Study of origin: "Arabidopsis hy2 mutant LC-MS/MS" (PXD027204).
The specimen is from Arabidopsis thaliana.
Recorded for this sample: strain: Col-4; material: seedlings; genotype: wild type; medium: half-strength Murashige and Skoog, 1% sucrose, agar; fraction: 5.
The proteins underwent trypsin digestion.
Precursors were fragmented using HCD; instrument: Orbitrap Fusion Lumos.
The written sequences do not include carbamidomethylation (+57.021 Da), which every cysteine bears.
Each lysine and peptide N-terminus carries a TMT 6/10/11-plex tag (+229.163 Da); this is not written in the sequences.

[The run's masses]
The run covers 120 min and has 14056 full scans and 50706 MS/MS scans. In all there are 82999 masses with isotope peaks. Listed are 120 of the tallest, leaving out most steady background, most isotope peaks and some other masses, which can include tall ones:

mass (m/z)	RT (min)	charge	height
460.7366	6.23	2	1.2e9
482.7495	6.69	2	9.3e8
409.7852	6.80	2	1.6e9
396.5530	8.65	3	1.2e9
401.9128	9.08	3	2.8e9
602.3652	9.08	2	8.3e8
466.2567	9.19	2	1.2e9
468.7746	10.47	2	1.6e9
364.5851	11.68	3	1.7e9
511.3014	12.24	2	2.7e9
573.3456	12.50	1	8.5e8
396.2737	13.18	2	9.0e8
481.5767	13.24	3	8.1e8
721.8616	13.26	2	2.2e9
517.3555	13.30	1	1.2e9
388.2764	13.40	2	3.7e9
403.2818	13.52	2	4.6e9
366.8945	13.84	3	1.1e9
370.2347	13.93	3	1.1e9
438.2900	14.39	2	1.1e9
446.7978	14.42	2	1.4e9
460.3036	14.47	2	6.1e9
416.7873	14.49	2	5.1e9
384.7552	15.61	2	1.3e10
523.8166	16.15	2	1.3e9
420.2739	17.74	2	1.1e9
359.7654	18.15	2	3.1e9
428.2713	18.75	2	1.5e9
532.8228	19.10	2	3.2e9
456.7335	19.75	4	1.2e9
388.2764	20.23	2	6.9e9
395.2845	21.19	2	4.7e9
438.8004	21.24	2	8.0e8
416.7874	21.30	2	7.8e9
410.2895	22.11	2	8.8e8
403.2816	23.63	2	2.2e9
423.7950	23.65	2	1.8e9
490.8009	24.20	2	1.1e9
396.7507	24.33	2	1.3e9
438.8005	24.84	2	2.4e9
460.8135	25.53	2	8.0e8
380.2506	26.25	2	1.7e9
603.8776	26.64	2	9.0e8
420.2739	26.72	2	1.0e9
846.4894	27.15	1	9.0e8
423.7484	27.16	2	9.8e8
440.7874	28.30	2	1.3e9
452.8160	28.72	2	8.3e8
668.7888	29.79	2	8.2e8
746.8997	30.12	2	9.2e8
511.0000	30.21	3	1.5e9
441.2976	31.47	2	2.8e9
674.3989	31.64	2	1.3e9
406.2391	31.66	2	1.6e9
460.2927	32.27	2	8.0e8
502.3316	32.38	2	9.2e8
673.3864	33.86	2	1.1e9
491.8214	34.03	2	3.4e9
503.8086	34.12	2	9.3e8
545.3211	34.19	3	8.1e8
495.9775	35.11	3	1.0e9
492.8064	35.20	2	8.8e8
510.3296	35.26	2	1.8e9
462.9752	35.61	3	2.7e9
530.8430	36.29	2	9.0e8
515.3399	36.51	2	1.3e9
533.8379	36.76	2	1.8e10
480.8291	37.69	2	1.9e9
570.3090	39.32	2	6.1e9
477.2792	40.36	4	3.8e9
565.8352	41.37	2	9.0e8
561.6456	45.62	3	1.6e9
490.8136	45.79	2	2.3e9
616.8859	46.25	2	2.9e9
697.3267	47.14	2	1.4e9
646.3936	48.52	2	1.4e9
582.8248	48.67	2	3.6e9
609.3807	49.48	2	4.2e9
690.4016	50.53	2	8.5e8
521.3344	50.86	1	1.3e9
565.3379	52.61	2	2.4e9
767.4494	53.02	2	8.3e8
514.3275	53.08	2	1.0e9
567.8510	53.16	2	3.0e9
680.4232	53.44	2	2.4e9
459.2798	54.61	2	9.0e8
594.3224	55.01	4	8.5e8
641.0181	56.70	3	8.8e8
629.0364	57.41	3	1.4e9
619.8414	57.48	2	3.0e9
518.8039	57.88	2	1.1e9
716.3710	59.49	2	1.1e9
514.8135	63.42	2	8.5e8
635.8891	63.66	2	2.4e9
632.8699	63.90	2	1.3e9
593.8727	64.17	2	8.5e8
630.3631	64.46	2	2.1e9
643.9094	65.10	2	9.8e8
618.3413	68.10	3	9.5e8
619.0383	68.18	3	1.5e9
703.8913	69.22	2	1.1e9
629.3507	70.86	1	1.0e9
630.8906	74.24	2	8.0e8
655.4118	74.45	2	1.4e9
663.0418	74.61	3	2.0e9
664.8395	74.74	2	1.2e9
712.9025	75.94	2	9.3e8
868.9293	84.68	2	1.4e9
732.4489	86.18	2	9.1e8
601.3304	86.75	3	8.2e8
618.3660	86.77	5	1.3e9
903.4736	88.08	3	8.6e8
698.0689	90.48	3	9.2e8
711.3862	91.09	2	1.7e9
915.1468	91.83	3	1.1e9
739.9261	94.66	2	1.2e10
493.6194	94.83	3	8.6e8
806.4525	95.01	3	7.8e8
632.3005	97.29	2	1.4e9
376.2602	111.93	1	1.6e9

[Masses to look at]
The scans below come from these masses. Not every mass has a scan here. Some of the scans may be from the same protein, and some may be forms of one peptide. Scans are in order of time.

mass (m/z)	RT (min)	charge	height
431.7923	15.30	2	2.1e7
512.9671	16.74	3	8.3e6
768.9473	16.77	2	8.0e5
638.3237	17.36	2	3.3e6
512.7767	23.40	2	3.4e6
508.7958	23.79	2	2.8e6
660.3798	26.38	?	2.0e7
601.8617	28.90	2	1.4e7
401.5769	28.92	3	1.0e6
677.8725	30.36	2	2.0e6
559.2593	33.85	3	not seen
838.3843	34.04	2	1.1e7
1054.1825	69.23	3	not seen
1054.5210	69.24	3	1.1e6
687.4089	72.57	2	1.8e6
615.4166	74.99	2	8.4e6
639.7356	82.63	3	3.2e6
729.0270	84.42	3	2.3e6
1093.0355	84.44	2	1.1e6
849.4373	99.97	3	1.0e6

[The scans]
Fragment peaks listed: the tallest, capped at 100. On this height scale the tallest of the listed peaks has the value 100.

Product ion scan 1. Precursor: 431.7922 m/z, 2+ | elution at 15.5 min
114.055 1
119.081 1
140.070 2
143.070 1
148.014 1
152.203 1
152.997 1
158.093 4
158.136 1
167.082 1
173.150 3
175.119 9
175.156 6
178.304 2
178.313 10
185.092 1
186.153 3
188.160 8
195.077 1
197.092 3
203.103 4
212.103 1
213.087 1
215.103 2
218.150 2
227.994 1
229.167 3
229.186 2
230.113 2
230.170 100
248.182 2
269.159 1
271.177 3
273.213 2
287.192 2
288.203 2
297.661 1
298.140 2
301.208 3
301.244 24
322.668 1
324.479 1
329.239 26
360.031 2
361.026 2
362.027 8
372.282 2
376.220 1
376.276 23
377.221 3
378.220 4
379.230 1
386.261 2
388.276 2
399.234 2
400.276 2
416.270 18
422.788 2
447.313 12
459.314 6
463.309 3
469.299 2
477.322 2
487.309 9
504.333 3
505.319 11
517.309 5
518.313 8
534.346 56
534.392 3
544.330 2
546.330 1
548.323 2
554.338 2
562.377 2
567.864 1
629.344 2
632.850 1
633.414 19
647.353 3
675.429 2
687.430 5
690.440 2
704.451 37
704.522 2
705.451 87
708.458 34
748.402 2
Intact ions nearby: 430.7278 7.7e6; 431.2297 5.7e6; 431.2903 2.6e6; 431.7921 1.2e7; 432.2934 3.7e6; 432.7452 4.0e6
Identified fragments: nothing assigned
Plausible peptides: no confident match

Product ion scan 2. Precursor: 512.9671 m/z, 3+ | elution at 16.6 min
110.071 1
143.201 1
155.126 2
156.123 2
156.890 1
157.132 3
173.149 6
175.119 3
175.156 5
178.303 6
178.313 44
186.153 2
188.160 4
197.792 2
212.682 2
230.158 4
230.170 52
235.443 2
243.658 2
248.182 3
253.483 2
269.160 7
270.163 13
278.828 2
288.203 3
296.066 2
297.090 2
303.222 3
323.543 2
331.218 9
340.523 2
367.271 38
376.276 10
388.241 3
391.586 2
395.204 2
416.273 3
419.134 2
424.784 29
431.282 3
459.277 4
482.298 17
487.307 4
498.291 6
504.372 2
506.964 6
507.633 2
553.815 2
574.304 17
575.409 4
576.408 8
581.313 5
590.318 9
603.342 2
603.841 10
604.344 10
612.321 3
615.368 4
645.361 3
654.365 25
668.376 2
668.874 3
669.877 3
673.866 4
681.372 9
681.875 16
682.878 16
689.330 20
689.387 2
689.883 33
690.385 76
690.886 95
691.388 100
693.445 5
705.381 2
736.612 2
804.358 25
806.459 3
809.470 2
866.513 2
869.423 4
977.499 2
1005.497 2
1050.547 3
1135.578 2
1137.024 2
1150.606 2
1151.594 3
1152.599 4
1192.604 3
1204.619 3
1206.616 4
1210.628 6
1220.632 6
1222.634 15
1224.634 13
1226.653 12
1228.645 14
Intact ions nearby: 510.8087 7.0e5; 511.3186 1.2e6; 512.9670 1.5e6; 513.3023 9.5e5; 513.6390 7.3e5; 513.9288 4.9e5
Identified fragments:
* 376.276 = y1
* 367.271 = y2^2
* 424.784 = y3^2
* 482.298 = y4^2
* 603.841 = y7^2
* 331.218 = b1
* 388.241 = b2
* 459.277 = b3
* 574.304 = b4
* 689.330 = b5
* 804.358 = b6
* 581.313 = b7^2
* 416.273 = y3-NH3^2
* 303.222 = a1
* 431.282 = a3
* 506.964 = precursor-H2O^3
* 230.170 = intact tag
* 604.344 = y7^2 iso1
Plausible peptides: {"TGADDDKK": "99%"}
From: TOM1-like protein 2 (TOL2, Q9LNC6)

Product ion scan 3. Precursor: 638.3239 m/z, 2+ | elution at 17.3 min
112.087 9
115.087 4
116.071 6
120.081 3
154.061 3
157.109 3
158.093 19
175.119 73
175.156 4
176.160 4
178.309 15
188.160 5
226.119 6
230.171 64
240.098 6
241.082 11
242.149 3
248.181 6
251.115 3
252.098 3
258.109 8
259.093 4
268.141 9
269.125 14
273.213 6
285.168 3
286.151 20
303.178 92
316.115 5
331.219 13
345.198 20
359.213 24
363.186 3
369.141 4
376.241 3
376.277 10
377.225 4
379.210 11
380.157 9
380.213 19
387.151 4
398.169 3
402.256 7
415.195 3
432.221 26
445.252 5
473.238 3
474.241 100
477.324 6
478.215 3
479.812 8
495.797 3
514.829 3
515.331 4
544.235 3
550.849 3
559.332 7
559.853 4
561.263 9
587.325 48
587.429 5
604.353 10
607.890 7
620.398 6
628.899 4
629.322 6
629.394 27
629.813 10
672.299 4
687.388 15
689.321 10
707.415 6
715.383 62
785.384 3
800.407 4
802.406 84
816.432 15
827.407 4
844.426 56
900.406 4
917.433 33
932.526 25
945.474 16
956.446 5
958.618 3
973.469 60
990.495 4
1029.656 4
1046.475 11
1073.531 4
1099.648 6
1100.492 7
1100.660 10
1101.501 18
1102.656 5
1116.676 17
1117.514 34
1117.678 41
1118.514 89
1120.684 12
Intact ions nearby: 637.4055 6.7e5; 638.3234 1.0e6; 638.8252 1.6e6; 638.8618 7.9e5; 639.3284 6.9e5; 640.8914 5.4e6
Identified fragments:
* 175.119 = y1
* 303.178 = y2
* 432.221 = y3
* 561.263 = y4
* 689.321 = y5
* 802.406 = y6
* 917.433 = y7
* 359.213 = b1
* 474.241 = b2
* 587.325 = b3
* 715.383 = b4
* 844.426 = b5
* 973.469 = b6
* 157.109 = y1-H2O
* 158.093 = y1-NH3
* 285.168 = y2-H2O
* 286.151 = y2-NH3
* 415.195 = y3-NH3
* 544.235 = y4-NH3
* 672.299 = y5-NH3
* 785.384 = y6-NH3
* 900.406 = y7-NH3
* 827.407 = b5-NH3
* 956.446 = b6-NH3
* 331.219 = a1
* 559.332 = a3
* 687.388 = a4
* 816.432 = a5
* 945.474 = a6
* 629.322 = precursor-H2O^2
* 629.813 = precursor-NH3^2
* 240.098 = internal-QE-H2O
* 241.082 = internal-EE-H2O
* 242.149 = internal-LQ
* 258.109 = internal-QE
* 259.093 = internal-EE
* 369.141 = internal-QEE-H2O
* 387.151 = internal-QEE
* 112.087 = imm. R-NH3
* 230.171 = intact tag
Plausible peptides: {"EDLQEEQR": "99%"}
From: Probable methyltransferase PMT2 (At1g26850, B9DFI7)

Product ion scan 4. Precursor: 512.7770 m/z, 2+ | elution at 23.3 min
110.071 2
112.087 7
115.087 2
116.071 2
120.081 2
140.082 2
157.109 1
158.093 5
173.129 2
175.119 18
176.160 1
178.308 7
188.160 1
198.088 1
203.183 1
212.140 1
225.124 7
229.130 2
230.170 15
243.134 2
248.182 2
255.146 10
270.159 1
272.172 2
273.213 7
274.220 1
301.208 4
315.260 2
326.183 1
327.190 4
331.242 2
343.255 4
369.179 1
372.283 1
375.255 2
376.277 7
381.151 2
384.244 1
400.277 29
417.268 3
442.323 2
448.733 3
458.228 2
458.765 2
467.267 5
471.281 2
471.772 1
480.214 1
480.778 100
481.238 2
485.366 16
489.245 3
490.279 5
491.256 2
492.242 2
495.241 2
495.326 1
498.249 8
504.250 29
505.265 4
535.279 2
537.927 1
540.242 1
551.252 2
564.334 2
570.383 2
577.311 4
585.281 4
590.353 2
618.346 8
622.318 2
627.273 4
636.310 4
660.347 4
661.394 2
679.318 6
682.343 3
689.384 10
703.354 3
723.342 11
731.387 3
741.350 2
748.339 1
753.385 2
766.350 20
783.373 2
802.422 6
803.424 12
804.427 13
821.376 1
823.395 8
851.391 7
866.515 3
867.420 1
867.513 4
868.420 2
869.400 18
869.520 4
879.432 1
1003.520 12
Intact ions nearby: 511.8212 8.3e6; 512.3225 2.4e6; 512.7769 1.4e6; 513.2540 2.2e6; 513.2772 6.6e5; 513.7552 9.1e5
Identified fragments:
* 175.119 = y1
* 272.172 = y2
* 490.279 = y4
* 577.311 = y5
* 301.208 = b1
* 535.279 = b3
* 682.343 = b4
* 753.385 = b5
* 157.109 = y1-H2O
* 158.093 = y1-NH3
* 255.146 = y2-NH3
* 326.183 = y3-NH3
* 660.347 = y6-CH4SO
* 384.244 = b2-CH4SO
* 471.281 = b3-CH4SO
* 618.346 = b4-CH4SO
* 689.384 = b5-CH4SO
* 273.213 = a1
* 480.778 = precursor-CH4SO^2
* 112.087 = imm. R-NH3
* 120.081 = imm. F
* 230.170 = intact tag
Plausible peptides: {"AM[+15.9949]SFAPR": "90%"}
From: Probable methyltransferase PMT2 (At1g26850, B9DFI7) (or a close relative)

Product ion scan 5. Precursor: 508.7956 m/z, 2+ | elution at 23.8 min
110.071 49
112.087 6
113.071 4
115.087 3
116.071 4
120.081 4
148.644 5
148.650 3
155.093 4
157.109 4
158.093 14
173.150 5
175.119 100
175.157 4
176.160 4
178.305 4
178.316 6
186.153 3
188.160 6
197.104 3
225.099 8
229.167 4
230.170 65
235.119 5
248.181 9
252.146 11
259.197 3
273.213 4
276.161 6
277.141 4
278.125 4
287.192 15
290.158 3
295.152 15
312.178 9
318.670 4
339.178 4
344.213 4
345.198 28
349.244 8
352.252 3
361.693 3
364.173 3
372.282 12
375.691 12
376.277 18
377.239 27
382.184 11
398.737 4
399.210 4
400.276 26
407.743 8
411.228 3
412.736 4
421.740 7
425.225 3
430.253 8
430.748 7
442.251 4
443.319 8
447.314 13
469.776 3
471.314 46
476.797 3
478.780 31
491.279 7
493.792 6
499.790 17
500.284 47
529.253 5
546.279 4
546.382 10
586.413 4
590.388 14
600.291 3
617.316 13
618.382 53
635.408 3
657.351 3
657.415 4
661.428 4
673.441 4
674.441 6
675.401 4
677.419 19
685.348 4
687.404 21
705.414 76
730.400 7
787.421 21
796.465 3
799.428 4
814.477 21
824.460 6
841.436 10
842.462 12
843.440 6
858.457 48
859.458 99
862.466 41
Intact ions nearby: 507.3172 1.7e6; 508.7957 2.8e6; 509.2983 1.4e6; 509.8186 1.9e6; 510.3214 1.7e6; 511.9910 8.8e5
Identified fragments:
* 175.119 = y1
* 312.178 = y2
* 399.210 = y3
* 546.279 = y4
* 617.316 = y5
* 730.400 = y6
* 287.192 = b1
* 400.276 = b2
* 471.314 = b3
* 618.382 = b4
* 705.414 = b5
* 421.740 = b6^2
* 157.109 = y1-H2O
* 158.093 = y1-NH3
* 295.152 = y2-NH3
* 382.184 = y3-NH3
* 529.253 = y4-NH3
* 600.291 = y5-NH3
* 687.404 = b5-H2O
* 824.460 = b6-H2O
* 412.736 = b6-H2O^2
* 259.197 = a1
* 372.282 = a2
* 443.319 = a3
* 590.388 = a4
* 677.419 = a5
* 499.790 = precursor-H2O^2
* 500.284 = precursor-NH3^2
* 197.104 = internal-SH-CO
* 225.099 = internal-SH
* 110.071 = imm. H
* 112.087 = imm. R-NH3
* 120.081 = imm. F
* 230.170 = intact tag
Plausible peptides: {"GLAFSHR": "99%"}
From: NADP-dependent malic enzyme 4, chloroplastic (NADP-ME4, Q9CA83)

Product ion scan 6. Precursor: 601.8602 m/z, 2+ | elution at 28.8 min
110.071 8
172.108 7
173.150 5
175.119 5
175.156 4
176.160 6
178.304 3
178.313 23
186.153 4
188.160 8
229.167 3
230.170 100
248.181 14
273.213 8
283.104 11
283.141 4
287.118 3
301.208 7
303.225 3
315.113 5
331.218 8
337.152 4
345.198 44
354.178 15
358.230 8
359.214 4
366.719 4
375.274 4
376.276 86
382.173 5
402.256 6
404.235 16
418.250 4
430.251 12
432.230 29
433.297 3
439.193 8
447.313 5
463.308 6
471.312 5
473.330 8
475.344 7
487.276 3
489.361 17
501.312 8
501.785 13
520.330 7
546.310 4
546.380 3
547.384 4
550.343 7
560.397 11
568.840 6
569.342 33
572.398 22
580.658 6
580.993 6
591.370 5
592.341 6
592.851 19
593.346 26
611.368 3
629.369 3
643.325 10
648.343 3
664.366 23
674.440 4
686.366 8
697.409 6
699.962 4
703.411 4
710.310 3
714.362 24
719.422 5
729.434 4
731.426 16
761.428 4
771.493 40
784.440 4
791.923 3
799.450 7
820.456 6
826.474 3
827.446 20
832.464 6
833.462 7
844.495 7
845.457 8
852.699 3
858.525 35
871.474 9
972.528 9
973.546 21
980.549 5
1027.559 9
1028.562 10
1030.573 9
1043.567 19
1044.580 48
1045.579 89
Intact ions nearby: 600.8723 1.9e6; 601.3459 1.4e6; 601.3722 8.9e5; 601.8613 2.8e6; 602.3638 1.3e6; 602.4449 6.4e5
Identified fragments:
* 376.276 = y1
* 489.361 = y2
* 560.397 = y3
* 674.440 = y4
* 771.493 = y5
* 858.525 = y6
* 345.198 = b1
* 432.230 = b2
* 643.325 = b4
* 714.362 = b5
* 827.446 = b6
* 404.235 = a2
* 686.366 = a5
* 799.450 = a6
* 592.851 = precursor-H2O^2
* 593.346 = precursor-NH3^2
* 283.141 = internal-PNA
* 230.170 = intact tag
Plausible peptides: {"DSPNALK": "99%"}
From: AT-hook motif nuclear-localized protein 19 (AHL19, Q9SR17)

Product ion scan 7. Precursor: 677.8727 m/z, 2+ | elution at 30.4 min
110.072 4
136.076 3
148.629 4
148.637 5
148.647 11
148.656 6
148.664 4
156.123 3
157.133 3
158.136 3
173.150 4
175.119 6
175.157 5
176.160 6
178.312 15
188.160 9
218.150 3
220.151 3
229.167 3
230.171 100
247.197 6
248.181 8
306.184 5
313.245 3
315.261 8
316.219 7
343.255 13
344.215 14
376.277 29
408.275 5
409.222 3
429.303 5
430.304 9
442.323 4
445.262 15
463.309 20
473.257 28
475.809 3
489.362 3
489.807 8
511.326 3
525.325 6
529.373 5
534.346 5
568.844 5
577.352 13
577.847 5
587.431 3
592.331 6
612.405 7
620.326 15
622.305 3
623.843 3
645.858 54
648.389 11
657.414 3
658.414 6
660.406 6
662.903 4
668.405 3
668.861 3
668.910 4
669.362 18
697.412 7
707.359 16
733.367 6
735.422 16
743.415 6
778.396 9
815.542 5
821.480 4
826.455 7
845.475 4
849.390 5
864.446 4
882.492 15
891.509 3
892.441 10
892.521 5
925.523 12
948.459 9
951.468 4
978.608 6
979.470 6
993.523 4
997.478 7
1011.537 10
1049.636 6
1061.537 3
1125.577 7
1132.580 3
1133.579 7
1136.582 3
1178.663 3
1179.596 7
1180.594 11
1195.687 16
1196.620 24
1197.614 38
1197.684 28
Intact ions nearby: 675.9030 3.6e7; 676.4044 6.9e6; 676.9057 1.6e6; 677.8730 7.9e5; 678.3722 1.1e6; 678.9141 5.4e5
Identified fragments:
* 376.277 = y1
* 463.309 = y2
* 577.352 = y3
* 648.389 = y4
* 735.422 = y5
* 882.492 = y6
* 1011.537 = y7
* 344.215 = b1
* 473.257 = b2
* 620.326 = b3
* 707.359 = b4
* 778.396 = b5
* 892.441 = b6
* 979.470 = b7
* 993.523 = y7-H2O
* 316.219 = a1
* 445.262 = a2
* 592.331 = a3
* 864.446 = a6
* 669.362 = precursor-NH3^2
* 230.171 = intact tag
Plausible peptides: {"NEFSANSK": "99%"}
From: Ras-related protein RABA5e (RABA5E, P19892)

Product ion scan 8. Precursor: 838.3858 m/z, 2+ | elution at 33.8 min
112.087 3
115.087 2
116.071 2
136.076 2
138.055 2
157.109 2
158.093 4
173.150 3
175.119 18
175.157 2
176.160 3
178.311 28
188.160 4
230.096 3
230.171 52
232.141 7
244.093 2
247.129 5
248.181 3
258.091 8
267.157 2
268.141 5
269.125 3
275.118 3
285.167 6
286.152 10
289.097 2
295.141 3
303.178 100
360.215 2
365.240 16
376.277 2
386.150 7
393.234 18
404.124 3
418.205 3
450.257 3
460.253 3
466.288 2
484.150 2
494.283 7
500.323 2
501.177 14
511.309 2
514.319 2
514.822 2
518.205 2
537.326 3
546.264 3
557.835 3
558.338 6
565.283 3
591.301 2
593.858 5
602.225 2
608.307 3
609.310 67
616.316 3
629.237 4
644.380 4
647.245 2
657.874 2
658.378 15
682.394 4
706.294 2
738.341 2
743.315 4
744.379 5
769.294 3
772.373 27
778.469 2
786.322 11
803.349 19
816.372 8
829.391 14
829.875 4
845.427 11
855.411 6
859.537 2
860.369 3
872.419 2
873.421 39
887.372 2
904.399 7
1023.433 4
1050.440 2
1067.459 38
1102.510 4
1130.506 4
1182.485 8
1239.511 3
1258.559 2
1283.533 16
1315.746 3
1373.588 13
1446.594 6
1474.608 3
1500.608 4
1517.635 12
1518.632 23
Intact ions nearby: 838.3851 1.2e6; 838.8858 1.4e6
Identified fragments:
* 175.119 = y1
* 303.178 = y2
* 418.205 = y3
* 546.264 = y4
* 706.294 = y5
* 803.349 = y6
* 904.399 = y7
* 1067.459 = y8
* 1182.485 = y9
* 1283.533 = y10
* 393.234 = b1
* 494.283 = b2
* 609.310 = b3
* 772.373 = b4
* 873.421 = b5
* 1130.506 = b7
* 1258.559 = b8
* 1373.588 = b9
* 157.109 = y1-H2O
* 158.093 = y1-NH3
* 285.167 = y2-H2O
* 286.152 = y2-NH3
* 786.322 = y6-NH3
* 887.372 = y7-NH3
* 1050.440 = y8-NH3
* 591.301 = b3-H2O
* 855.411 = b5-H2O
* 365.240 = a1
* 466.288 = a2
* 744.379 = a4
* 845.427 = a5
* 1102.510 = a7
* 829.875 = precursor-NH3^2
* 230.096 = internal-PC-CO
* 244.093 = internal-QD
* 258.091 = internal-PC
* 289.097 = internal-CQ
* 386.150 = internal-PCQ
* 404.124 = internal-CQD
* 501.177 = internal-PCQD
* 629.237 = internal-PCQDQ
* 112.087 = imm. R-NH3
* 136.076 = imm. Y
* 230.171 = intact tag
Plausible peptides: {"YTDYTPCQDQR": "99%"}
From: Probable methyltransferase PMT2 (At1g26850, B9DFI7)

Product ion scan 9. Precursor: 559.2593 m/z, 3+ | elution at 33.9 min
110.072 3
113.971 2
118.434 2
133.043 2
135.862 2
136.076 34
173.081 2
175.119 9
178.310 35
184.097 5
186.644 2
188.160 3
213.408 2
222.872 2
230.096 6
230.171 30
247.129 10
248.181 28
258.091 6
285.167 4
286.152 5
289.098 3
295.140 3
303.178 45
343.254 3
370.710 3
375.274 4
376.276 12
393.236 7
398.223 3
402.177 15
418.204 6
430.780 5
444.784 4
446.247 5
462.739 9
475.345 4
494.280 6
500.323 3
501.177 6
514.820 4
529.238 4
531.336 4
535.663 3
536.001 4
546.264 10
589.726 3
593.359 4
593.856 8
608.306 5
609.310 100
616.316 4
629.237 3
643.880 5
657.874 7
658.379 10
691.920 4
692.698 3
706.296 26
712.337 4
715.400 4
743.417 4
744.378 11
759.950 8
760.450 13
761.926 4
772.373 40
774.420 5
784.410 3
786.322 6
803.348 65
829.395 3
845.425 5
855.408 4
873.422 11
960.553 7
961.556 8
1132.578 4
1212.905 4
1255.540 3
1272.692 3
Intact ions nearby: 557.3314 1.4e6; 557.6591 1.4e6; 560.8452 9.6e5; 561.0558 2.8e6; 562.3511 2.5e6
The same neutral mass as scan 8, at another charge and at about the same time. Recurring here: scan 8's b4, b5, y1, y2, y3, y4, y5 and y6.
Identified fragments:
* 175.119 = y1
* 303.178 = y2
* 418.204 = y3
* 546.264 = y4
* 706.296 = y5
* 803.348 = y6
* 402.177 = y6^2
* 393.236 = b1
* 494.280 = b2
* 609.310 = b3
* 772.373 = b4
* 873.422 = b5
* 285.167 = y2-H2O
* 286.152 = y2-NH3
* 529.238 = y4-NH3
* 786.322 = y6-NH3
* 855.408 = b5-H2O
* 744.378 = a4
* 845.425 = a5
* 230.096 = internal-PC-CO
* 258.091 = internal-PC
* 289.098 = internal-CQ
* 501.177 = internal-PCQD
* 629.237 = internal-PCQDQ
* 133.043 = imm. C(cam)
* 136.076 = imm. Y
* 230.171 = intact tag
Plausible peptides: {"YTDYTPCQDQR": "99%"}
From: Probable methyltransferase PMT2 (At1g26850, B9DFI7)

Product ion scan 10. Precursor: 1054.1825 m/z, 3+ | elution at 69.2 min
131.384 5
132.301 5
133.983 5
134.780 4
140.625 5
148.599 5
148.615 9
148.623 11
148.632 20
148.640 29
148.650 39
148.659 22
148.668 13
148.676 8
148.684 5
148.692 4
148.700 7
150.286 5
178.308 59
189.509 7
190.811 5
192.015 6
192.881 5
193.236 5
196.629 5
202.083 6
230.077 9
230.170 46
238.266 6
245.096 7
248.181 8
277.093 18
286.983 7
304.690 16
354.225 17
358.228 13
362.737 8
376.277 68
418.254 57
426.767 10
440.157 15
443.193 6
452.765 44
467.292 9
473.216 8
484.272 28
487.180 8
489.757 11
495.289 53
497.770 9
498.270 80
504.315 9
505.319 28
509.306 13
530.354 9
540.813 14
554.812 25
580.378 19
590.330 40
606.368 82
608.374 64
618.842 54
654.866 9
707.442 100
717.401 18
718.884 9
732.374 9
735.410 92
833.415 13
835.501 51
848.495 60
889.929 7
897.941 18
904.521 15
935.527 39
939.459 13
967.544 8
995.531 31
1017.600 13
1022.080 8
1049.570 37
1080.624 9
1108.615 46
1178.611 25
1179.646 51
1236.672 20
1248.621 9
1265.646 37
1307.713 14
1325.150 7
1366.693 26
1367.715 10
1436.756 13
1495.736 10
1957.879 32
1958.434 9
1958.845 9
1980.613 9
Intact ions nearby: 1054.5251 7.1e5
Identified fragments:
* 376.277 = y1
* 505.319 = y2
* 606.368 = y3
* 735.410 = y4
* 848.495 = y5
* 935.527 = y6
* 1049.570 = y7
* 1178.611 = y8
* 1265.646 = y9
* 1366.693 = y10
* 1495.736 = y11
* 358.228 = b1
* 495.289 = b2
* 608.374 = b3
* 304.690 = b3^2
* 707.442 = b4
* 354.225 = b4^2
* 835.501 = b5
* 418.254 = b5^2
* 995.531 = b6
* 498.270 = b6^2
* 1108.615 = b7
* 554.812 = b7^2
* 1179.646 = b8
* 590.330 = b8^2
* 1236.672 = b9
* 618.842 = b9^2
* 1307.713 = b10
* 1436.756 = b11
* 718.884 = b11^2
* 833.415 = b13^2
* 897.941 = b14^2
* 717.401 = y4-H2O
* 1248.621 = y9-NH3
* 489.757 = b6-NH3^2
* 939.459 = b15-H2O^2
* 467.292 = a2
* 580.378 = a3
* 1080.624 = a7
* 202.083 = internal-NS
* 230.077 = internal-ND
* 473.216 = internal-QCLA
* 230.170 = intact tag
Plausible peptides: {"QHLVQCLAGAENDETSENSLETEK": "90%"}
From: hypothetical protein (AT9943_LOCUS15017, A0A7G2EVP2)

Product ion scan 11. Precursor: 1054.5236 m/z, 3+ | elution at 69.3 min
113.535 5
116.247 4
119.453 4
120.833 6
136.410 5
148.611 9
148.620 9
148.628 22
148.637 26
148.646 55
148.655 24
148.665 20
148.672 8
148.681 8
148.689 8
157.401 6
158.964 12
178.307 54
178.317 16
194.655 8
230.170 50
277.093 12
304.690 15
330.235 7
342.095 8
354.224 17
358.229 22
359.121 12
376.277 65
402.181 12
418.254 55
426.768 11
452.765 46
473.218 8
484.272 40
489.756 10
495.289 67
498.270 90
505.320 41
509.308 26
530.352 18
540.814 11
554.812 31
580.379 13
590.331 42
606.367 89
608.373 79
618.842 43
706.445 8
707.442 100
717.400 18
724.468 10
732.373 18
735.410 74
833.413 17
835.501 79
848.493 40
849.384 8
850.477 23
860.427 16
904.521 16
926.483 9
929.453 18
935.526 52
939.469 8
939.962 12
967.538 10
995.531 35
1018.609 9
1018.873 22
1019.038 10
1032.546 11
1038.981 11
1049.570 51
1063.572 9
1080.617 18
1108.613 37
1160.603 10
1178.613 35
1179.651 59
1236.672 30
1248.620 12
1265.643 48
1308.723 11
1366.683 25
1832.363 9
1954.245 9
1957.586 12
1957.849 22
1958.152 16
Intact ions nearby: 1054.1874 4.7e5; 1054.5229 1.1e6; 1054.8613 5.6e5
Identified fragments:
* 376.277 = y1
* 505.320 = y2
* 606.367 = y3
* 735.410 = y4
* 848.493 = y5
* 935.526 = y6
* 1049.570 = y7
* 1178.613 = y8
* 1265.643 = y9
* 1366.683 = y10
* 358.229 = b1
* 495.289 = b2
* 608.373 = b3
* 304.690 = b3^2
* 707.442 = b4
* 354.224 = b4^2
* 835.501 = b5
* 418.254 = b5^2
* 995.531 = b6
* 498.270 = b6^2
* 1108.613 = b7
* 554.812 = b7^2
* 1179.651 = b8
* 590.331 = b8^2
* 1236.672 = b9
* 618.842 = b9^2
* 833.413 = b13^2
* 717.400 = y4-H2O
* 1032.546 = y7-NH3
* 1160.603 = y8-H2O
* 1248.620 = y9-NH3
* 489.756 = b6-NH3^2
* 330.235 = a1
* 580.379 = a3
* 967.538 = a6
* 1080.617 = a7
* 359.121 = internal-END
* 402.181 = internal-QCL
* 473.218 = internal-QCLA
* 230.170 = intact tag
Plausible peptides: {"QHLVQCLAGAENDETSENSLETEK at M+1": "99%"}
From: hypothetical protein (AT9943_LOCUS15017, A0A7G2EVP2)

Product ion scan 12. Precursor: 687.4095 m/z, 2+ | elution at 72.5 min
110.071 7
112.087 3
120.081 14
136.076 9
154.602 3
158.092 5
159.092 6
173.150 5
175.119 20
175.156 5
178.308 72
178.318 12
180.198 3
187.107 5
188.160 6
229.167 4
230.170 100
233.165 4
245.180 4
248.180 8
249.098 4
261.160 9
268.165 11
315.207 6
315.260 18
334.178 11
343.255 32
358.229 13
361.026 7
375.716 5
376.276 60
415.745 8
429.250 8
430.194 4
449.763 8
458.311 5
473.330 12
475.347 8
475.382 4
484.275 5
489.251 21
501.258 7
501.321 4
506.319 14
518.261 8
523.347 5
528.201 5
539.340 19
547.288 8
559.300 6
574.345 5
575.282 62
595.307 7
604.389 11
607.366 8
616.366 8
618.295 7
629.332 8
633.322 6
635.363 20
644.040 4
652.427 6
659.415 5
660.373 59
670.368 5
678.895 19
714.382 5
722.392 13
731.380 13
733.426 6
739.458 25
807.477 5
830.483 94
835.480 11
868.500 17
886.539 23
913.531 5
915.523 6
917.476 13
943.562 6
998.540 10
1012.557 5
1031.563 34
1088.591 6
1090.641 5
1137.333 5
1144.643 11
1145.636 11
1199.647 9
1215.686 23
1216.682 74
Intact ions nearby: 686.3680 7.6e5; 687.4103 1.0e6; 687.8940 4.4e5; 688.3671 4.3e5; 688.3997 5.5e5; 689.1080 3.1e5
Identified fragments:
* 376.276 = y1
* 539.340 = y2
* 652.427 = y3
* 739.458 = y4
* 868.500 = y5
* 1031.563 = y6
* 343.255 = b1
* 506.319 = b2
* 635.363 = b3
* 722.392 = b4
* 835.480 = b5
* 998.540 = b6
* 315.260 = a1
* 607.366 = a3
* 807.477 = a5
* 678.895 = precursor-NH3^2
* 136.076 = imm. Y
* 230.170 = intact tag
Plausible peptides: {"LYESLYK": "99%"}
From: DExH-box ATP-dependent RNA helicase DExH14 (BRR2C, Q9FNQ1)
Apparently also in the isolation window: GSDELVSLGLR/2 at m/z 687.89, with y1 175.119, y4 458.311, b3 489.251, b4 618.295, b5 731.380, y8 886.539, b7 917.476, y10 1088.591

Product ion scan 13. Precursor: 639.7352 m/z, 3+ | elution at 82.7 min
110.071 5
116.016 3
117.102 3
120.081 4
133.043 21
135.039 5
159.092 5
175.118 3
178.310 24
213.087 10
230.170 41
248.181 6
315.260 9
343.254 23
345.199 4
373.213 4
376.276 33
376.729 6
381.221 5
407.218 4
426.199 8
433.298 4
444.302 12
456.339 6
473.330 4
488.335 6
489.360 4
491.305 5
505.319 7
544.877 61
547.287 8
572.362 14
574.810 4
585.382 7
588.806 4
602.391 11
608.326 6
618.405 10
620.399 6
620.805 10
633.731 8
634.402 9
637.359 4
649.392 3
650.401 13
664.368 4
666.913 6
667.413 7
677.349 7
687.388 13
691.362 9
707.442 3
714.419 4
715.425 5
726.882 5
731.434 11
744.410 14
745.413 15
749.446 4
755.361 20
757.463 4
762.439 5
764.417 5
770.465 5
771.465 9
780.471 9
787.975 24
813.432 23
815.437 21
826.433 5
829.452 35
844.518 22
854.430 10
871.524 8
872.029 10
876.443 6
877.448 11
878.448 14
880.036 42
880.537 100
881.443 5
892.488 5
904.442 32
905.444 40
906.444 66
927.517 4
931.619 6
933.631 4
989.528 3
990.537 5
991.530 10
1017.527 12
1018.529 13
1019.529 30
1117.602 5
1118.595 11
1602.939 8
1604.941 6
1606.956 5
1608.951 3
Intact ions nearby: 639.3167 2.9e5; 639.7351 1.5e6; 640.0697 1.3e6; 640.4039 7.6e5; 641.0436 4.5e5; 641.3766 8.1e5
Identified fragments:
* 376.276 = y1
* 505.319 = y2
* 618.405 = y3
* 488.335 = y4^2
* 544.877 = y5^2
* 602.391 = y6^2
* 666.913 = y7^2
* 731.434 = y8^2
* 787.975 = y9^2
* 343.254 = b1
* 456.339 = b2
* 585.382 = b3
* 714.419 = b4
* 829.452 = b5
* 650.401 = b7^2
* 771.465 = b9^2
* 315.260 = a1
* 633.731 = precursor-H2O^3
* 715.425 = internal-EDLK
* 230.170 = intact tag
* 667.413 = y7^2 iso1
Plausible peptides: {"LLEEDLKLEK": "99%"}
From: hypothetical protein (AT9943_LOCUS15017, A0A7G2EVP2)

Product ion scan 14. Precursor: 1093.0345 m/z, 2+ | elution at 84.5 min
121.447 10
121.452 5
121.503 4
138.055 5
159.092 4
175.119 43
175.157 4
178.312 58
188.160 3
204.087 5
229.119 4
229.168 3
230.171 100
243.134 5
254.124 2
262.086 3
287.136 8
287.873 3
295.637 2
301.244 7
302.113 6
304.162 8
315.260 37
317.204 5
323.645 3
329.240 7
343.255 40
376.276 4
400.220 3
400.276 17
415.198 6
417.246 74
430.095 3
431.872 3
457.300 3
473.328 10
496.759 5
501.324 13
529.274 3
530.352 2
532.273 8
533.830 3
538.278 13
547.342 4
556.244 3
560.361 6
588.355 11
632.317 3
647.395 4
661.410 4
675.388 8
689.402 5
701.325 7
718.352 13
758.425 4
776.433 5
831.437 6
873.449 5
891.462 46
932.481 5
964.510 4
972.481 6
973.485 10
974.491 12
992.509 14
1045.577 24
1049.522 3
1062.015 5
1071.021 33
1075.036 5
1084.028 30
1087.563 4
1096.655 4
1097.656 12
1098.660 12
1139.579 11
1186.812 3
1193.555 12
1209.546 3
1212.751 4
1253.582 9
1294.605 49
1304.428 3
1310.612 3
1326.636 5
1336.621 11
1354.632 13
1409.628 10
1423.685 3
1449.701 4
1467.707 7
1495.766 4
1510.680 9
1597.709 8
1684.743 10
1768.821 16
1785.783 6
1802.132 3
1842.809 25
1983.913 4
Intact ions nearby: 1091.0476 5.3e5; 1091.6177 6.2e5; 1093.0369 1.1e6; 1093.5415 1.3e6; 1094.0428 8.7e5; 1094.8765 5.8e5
Identified fragments:
* 175.119 = y1
* 304.162 = y2
* 417.246 = y3
* 532.273 = y4
* 718.352 = y5
* 831.437 = y6
* 932.481 = y7
* 1193.555 = y9
* 1294.605 = y10
* 1409.628 = y11
* 1510.680 = y12
* 1597.709 = y13
* 1684.743 = y14
* 1785.783 = y15
* 1842.809 = y16
* 343.255 = b1
* 400.276 = b2
* 501.324 = b3
* 588.355 = b4
* 675.388 = b5
* 776.433 = b6
* 891.462 = b7
* 992.509 = b8
* 1253.582 = b10
* 1354.632 = b11
* 1467.707 = b12
* 1768.821 = b14
* 287.136 = y2-NH3
* 400.220 = y3-NH3
* 701.325 = y5-NH3
* 758.425 = b6-H2O
* 873.449 = b7-H2O
* 974.491 = b8-H2O
* 1336.621 = b11-H2O
* 1449.701 = b12-H2O
* 315.260 = a1
* 473.328 = a3
* 560.361 = a4
* 647.395 = a5
* 964.510 = a8
* 1326.636 = a11
* 1084.028 = precursor-H2O^2
* 229.119 = internal-DI
* 243.134 = internal-IE
* 262.086 = internal-TC
* 302.113 = internal-WD
* 415.198 = internal-IWD
* 159.092 = imm. W
* 230.171 = intact tag
Plausible peptides: {"IGTSSTDTTCTIWDIER": "99%"}
From: WD repeat-containing protein LWD1 (LWD1, Q9LPV9)

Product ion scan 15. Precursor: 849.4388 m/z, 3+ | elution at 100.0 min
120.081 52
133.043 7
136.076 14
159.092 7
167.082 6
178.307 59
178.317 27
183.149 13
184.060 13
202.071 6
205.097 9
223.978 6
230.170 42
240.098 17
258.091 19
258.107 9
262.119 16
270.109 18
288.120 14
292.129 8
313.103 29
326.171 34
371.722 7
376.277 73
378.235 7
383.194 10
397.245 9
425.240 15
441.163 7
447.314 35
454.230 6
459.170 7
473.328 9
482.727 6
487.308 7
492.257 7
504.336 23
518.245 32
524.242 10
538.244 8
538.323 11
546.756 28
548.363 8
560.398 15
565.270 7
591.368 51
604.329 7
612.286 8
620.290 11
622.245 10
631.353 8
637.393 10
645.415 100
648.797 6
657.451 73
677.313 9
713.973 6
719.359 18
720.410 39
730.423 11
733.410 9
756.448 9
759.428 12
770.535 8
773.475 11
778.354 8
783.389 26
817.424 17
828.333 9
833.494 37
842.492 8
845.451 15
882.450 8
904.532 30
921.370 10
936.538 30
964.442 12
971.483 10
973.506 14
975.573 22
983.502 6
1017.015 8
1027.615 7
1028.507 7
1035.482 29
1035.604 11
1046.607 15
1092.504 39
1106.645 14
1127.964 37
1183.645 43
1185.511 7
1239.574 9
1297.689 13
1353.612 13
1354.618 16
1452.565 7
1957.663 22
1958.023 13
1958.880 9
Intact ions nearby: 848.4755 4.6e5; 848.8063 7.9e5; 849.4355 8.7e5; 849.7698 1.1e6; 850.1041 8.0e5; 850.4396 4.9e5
Identified fragments:
* 376.277 = y1
* 504.336 = y2
* 591.368 = y3
* 720.410 = y4
* 833.494 = y5
* 904.532 = y6
* 975.573 = y7
* 1046.607 = y8
* 604.329 = b3
* 719.359 = b4
* 964.442 = b6
* 1035.482 = b7
* 1092.504 = b8
* 1239.574 = b9
* 1353.612 = b11
* 487.308 = y2-NH3
* 971.483 = b7-CH4SO
* 1028.507 = b8-CH4SO
* 262.119 = internal-GFG
* 120.081 = imm. F
* 230.170 = intact tag
* 1354.618 = b11 iso1
Plausible peptides: {"NIM[+15.9949]DMNAGFGGFAAALESQK": "90%"}
From: Probable methyltransferase PMT2 (At1g26850, B9DFI7)

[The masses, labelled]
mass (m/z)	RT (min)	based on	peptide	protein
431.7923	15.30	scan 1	unassigned	-
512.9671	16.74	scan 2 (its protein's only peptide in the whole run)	TGADDDKK	TOL2 (rests on one peptide)
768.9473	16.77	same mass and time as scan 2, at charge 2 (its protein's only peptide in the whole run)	TGADDDKK	TOL2 (rests on one peptide)
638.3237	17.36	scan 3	EDLQEEQR	At1g26850
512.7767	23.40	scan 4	AM[+15.9949]SFAPR	At1g26850 (or a close relative)
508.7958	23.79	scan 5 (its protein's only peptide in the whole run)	GLAFSHR	NADP-ME4 (rests on one peptide)
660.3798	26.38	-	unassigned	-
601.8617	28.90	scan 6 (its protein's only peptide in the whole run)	DSPNALK	AHL19 (rests on one peptide)
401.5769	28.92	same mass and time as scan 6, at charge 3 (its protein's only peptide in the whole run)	DSPNALK	AHL19 (rests on one peptide)
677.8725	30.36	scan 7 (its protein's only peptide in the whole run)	NEFSANSK	RABA5E (rests on one peptide)
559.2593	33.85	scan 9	YTDYTPCQDQR	At1g26850
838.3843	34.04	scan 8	YTDYTPCQDQR	At1g26850
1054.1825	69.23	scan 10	QHLVQCLAGAENDETSENSLETEK	hypothetical protein (A0A7G2EVP2)
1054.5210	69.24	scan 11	QHLVQCLAGAENDETSENSLETEK at M+1	hypothetical protein (A0A7G2EVP2)
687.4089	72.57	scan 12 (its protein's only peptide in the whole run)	LYESLYK	BRR2C (rests on one peptide)
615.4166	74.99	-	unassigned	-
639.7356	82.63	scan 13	LLEEDLKLEK	hypothetical protein (A0A7G2EVP2)
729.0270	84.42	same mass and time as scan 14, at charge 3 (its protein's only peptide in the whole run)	IGTSSTDTTCTIWDIER	LWD1 (rests on one peptide)
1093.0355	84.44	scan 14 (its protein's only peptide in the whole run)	IGTSSTDTTCTIWDIER	LWD1 (rests on one peptide)
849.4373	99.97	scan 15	NIM[+15.9949]DMNAGFGGFAAALESQK	At1g26850

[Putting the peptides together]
- Scans 3, 4, 8, 9 and 15: 4 peptides of Probable methyltransferase PMT2 (At1g26850, B9DFI7). These scans cover residues 93-103, 232-238, 326-333 and 466-485 of its 616 residues. 1 of the peptides could also come from a close relative.
- Scans 10, 11 and 13: 2 peptides of hypothetical protein (AT9943_LOCUS15017, A0A7G2EVP2). These scans cover residues 64-73 and 85-108 of its 504 residues.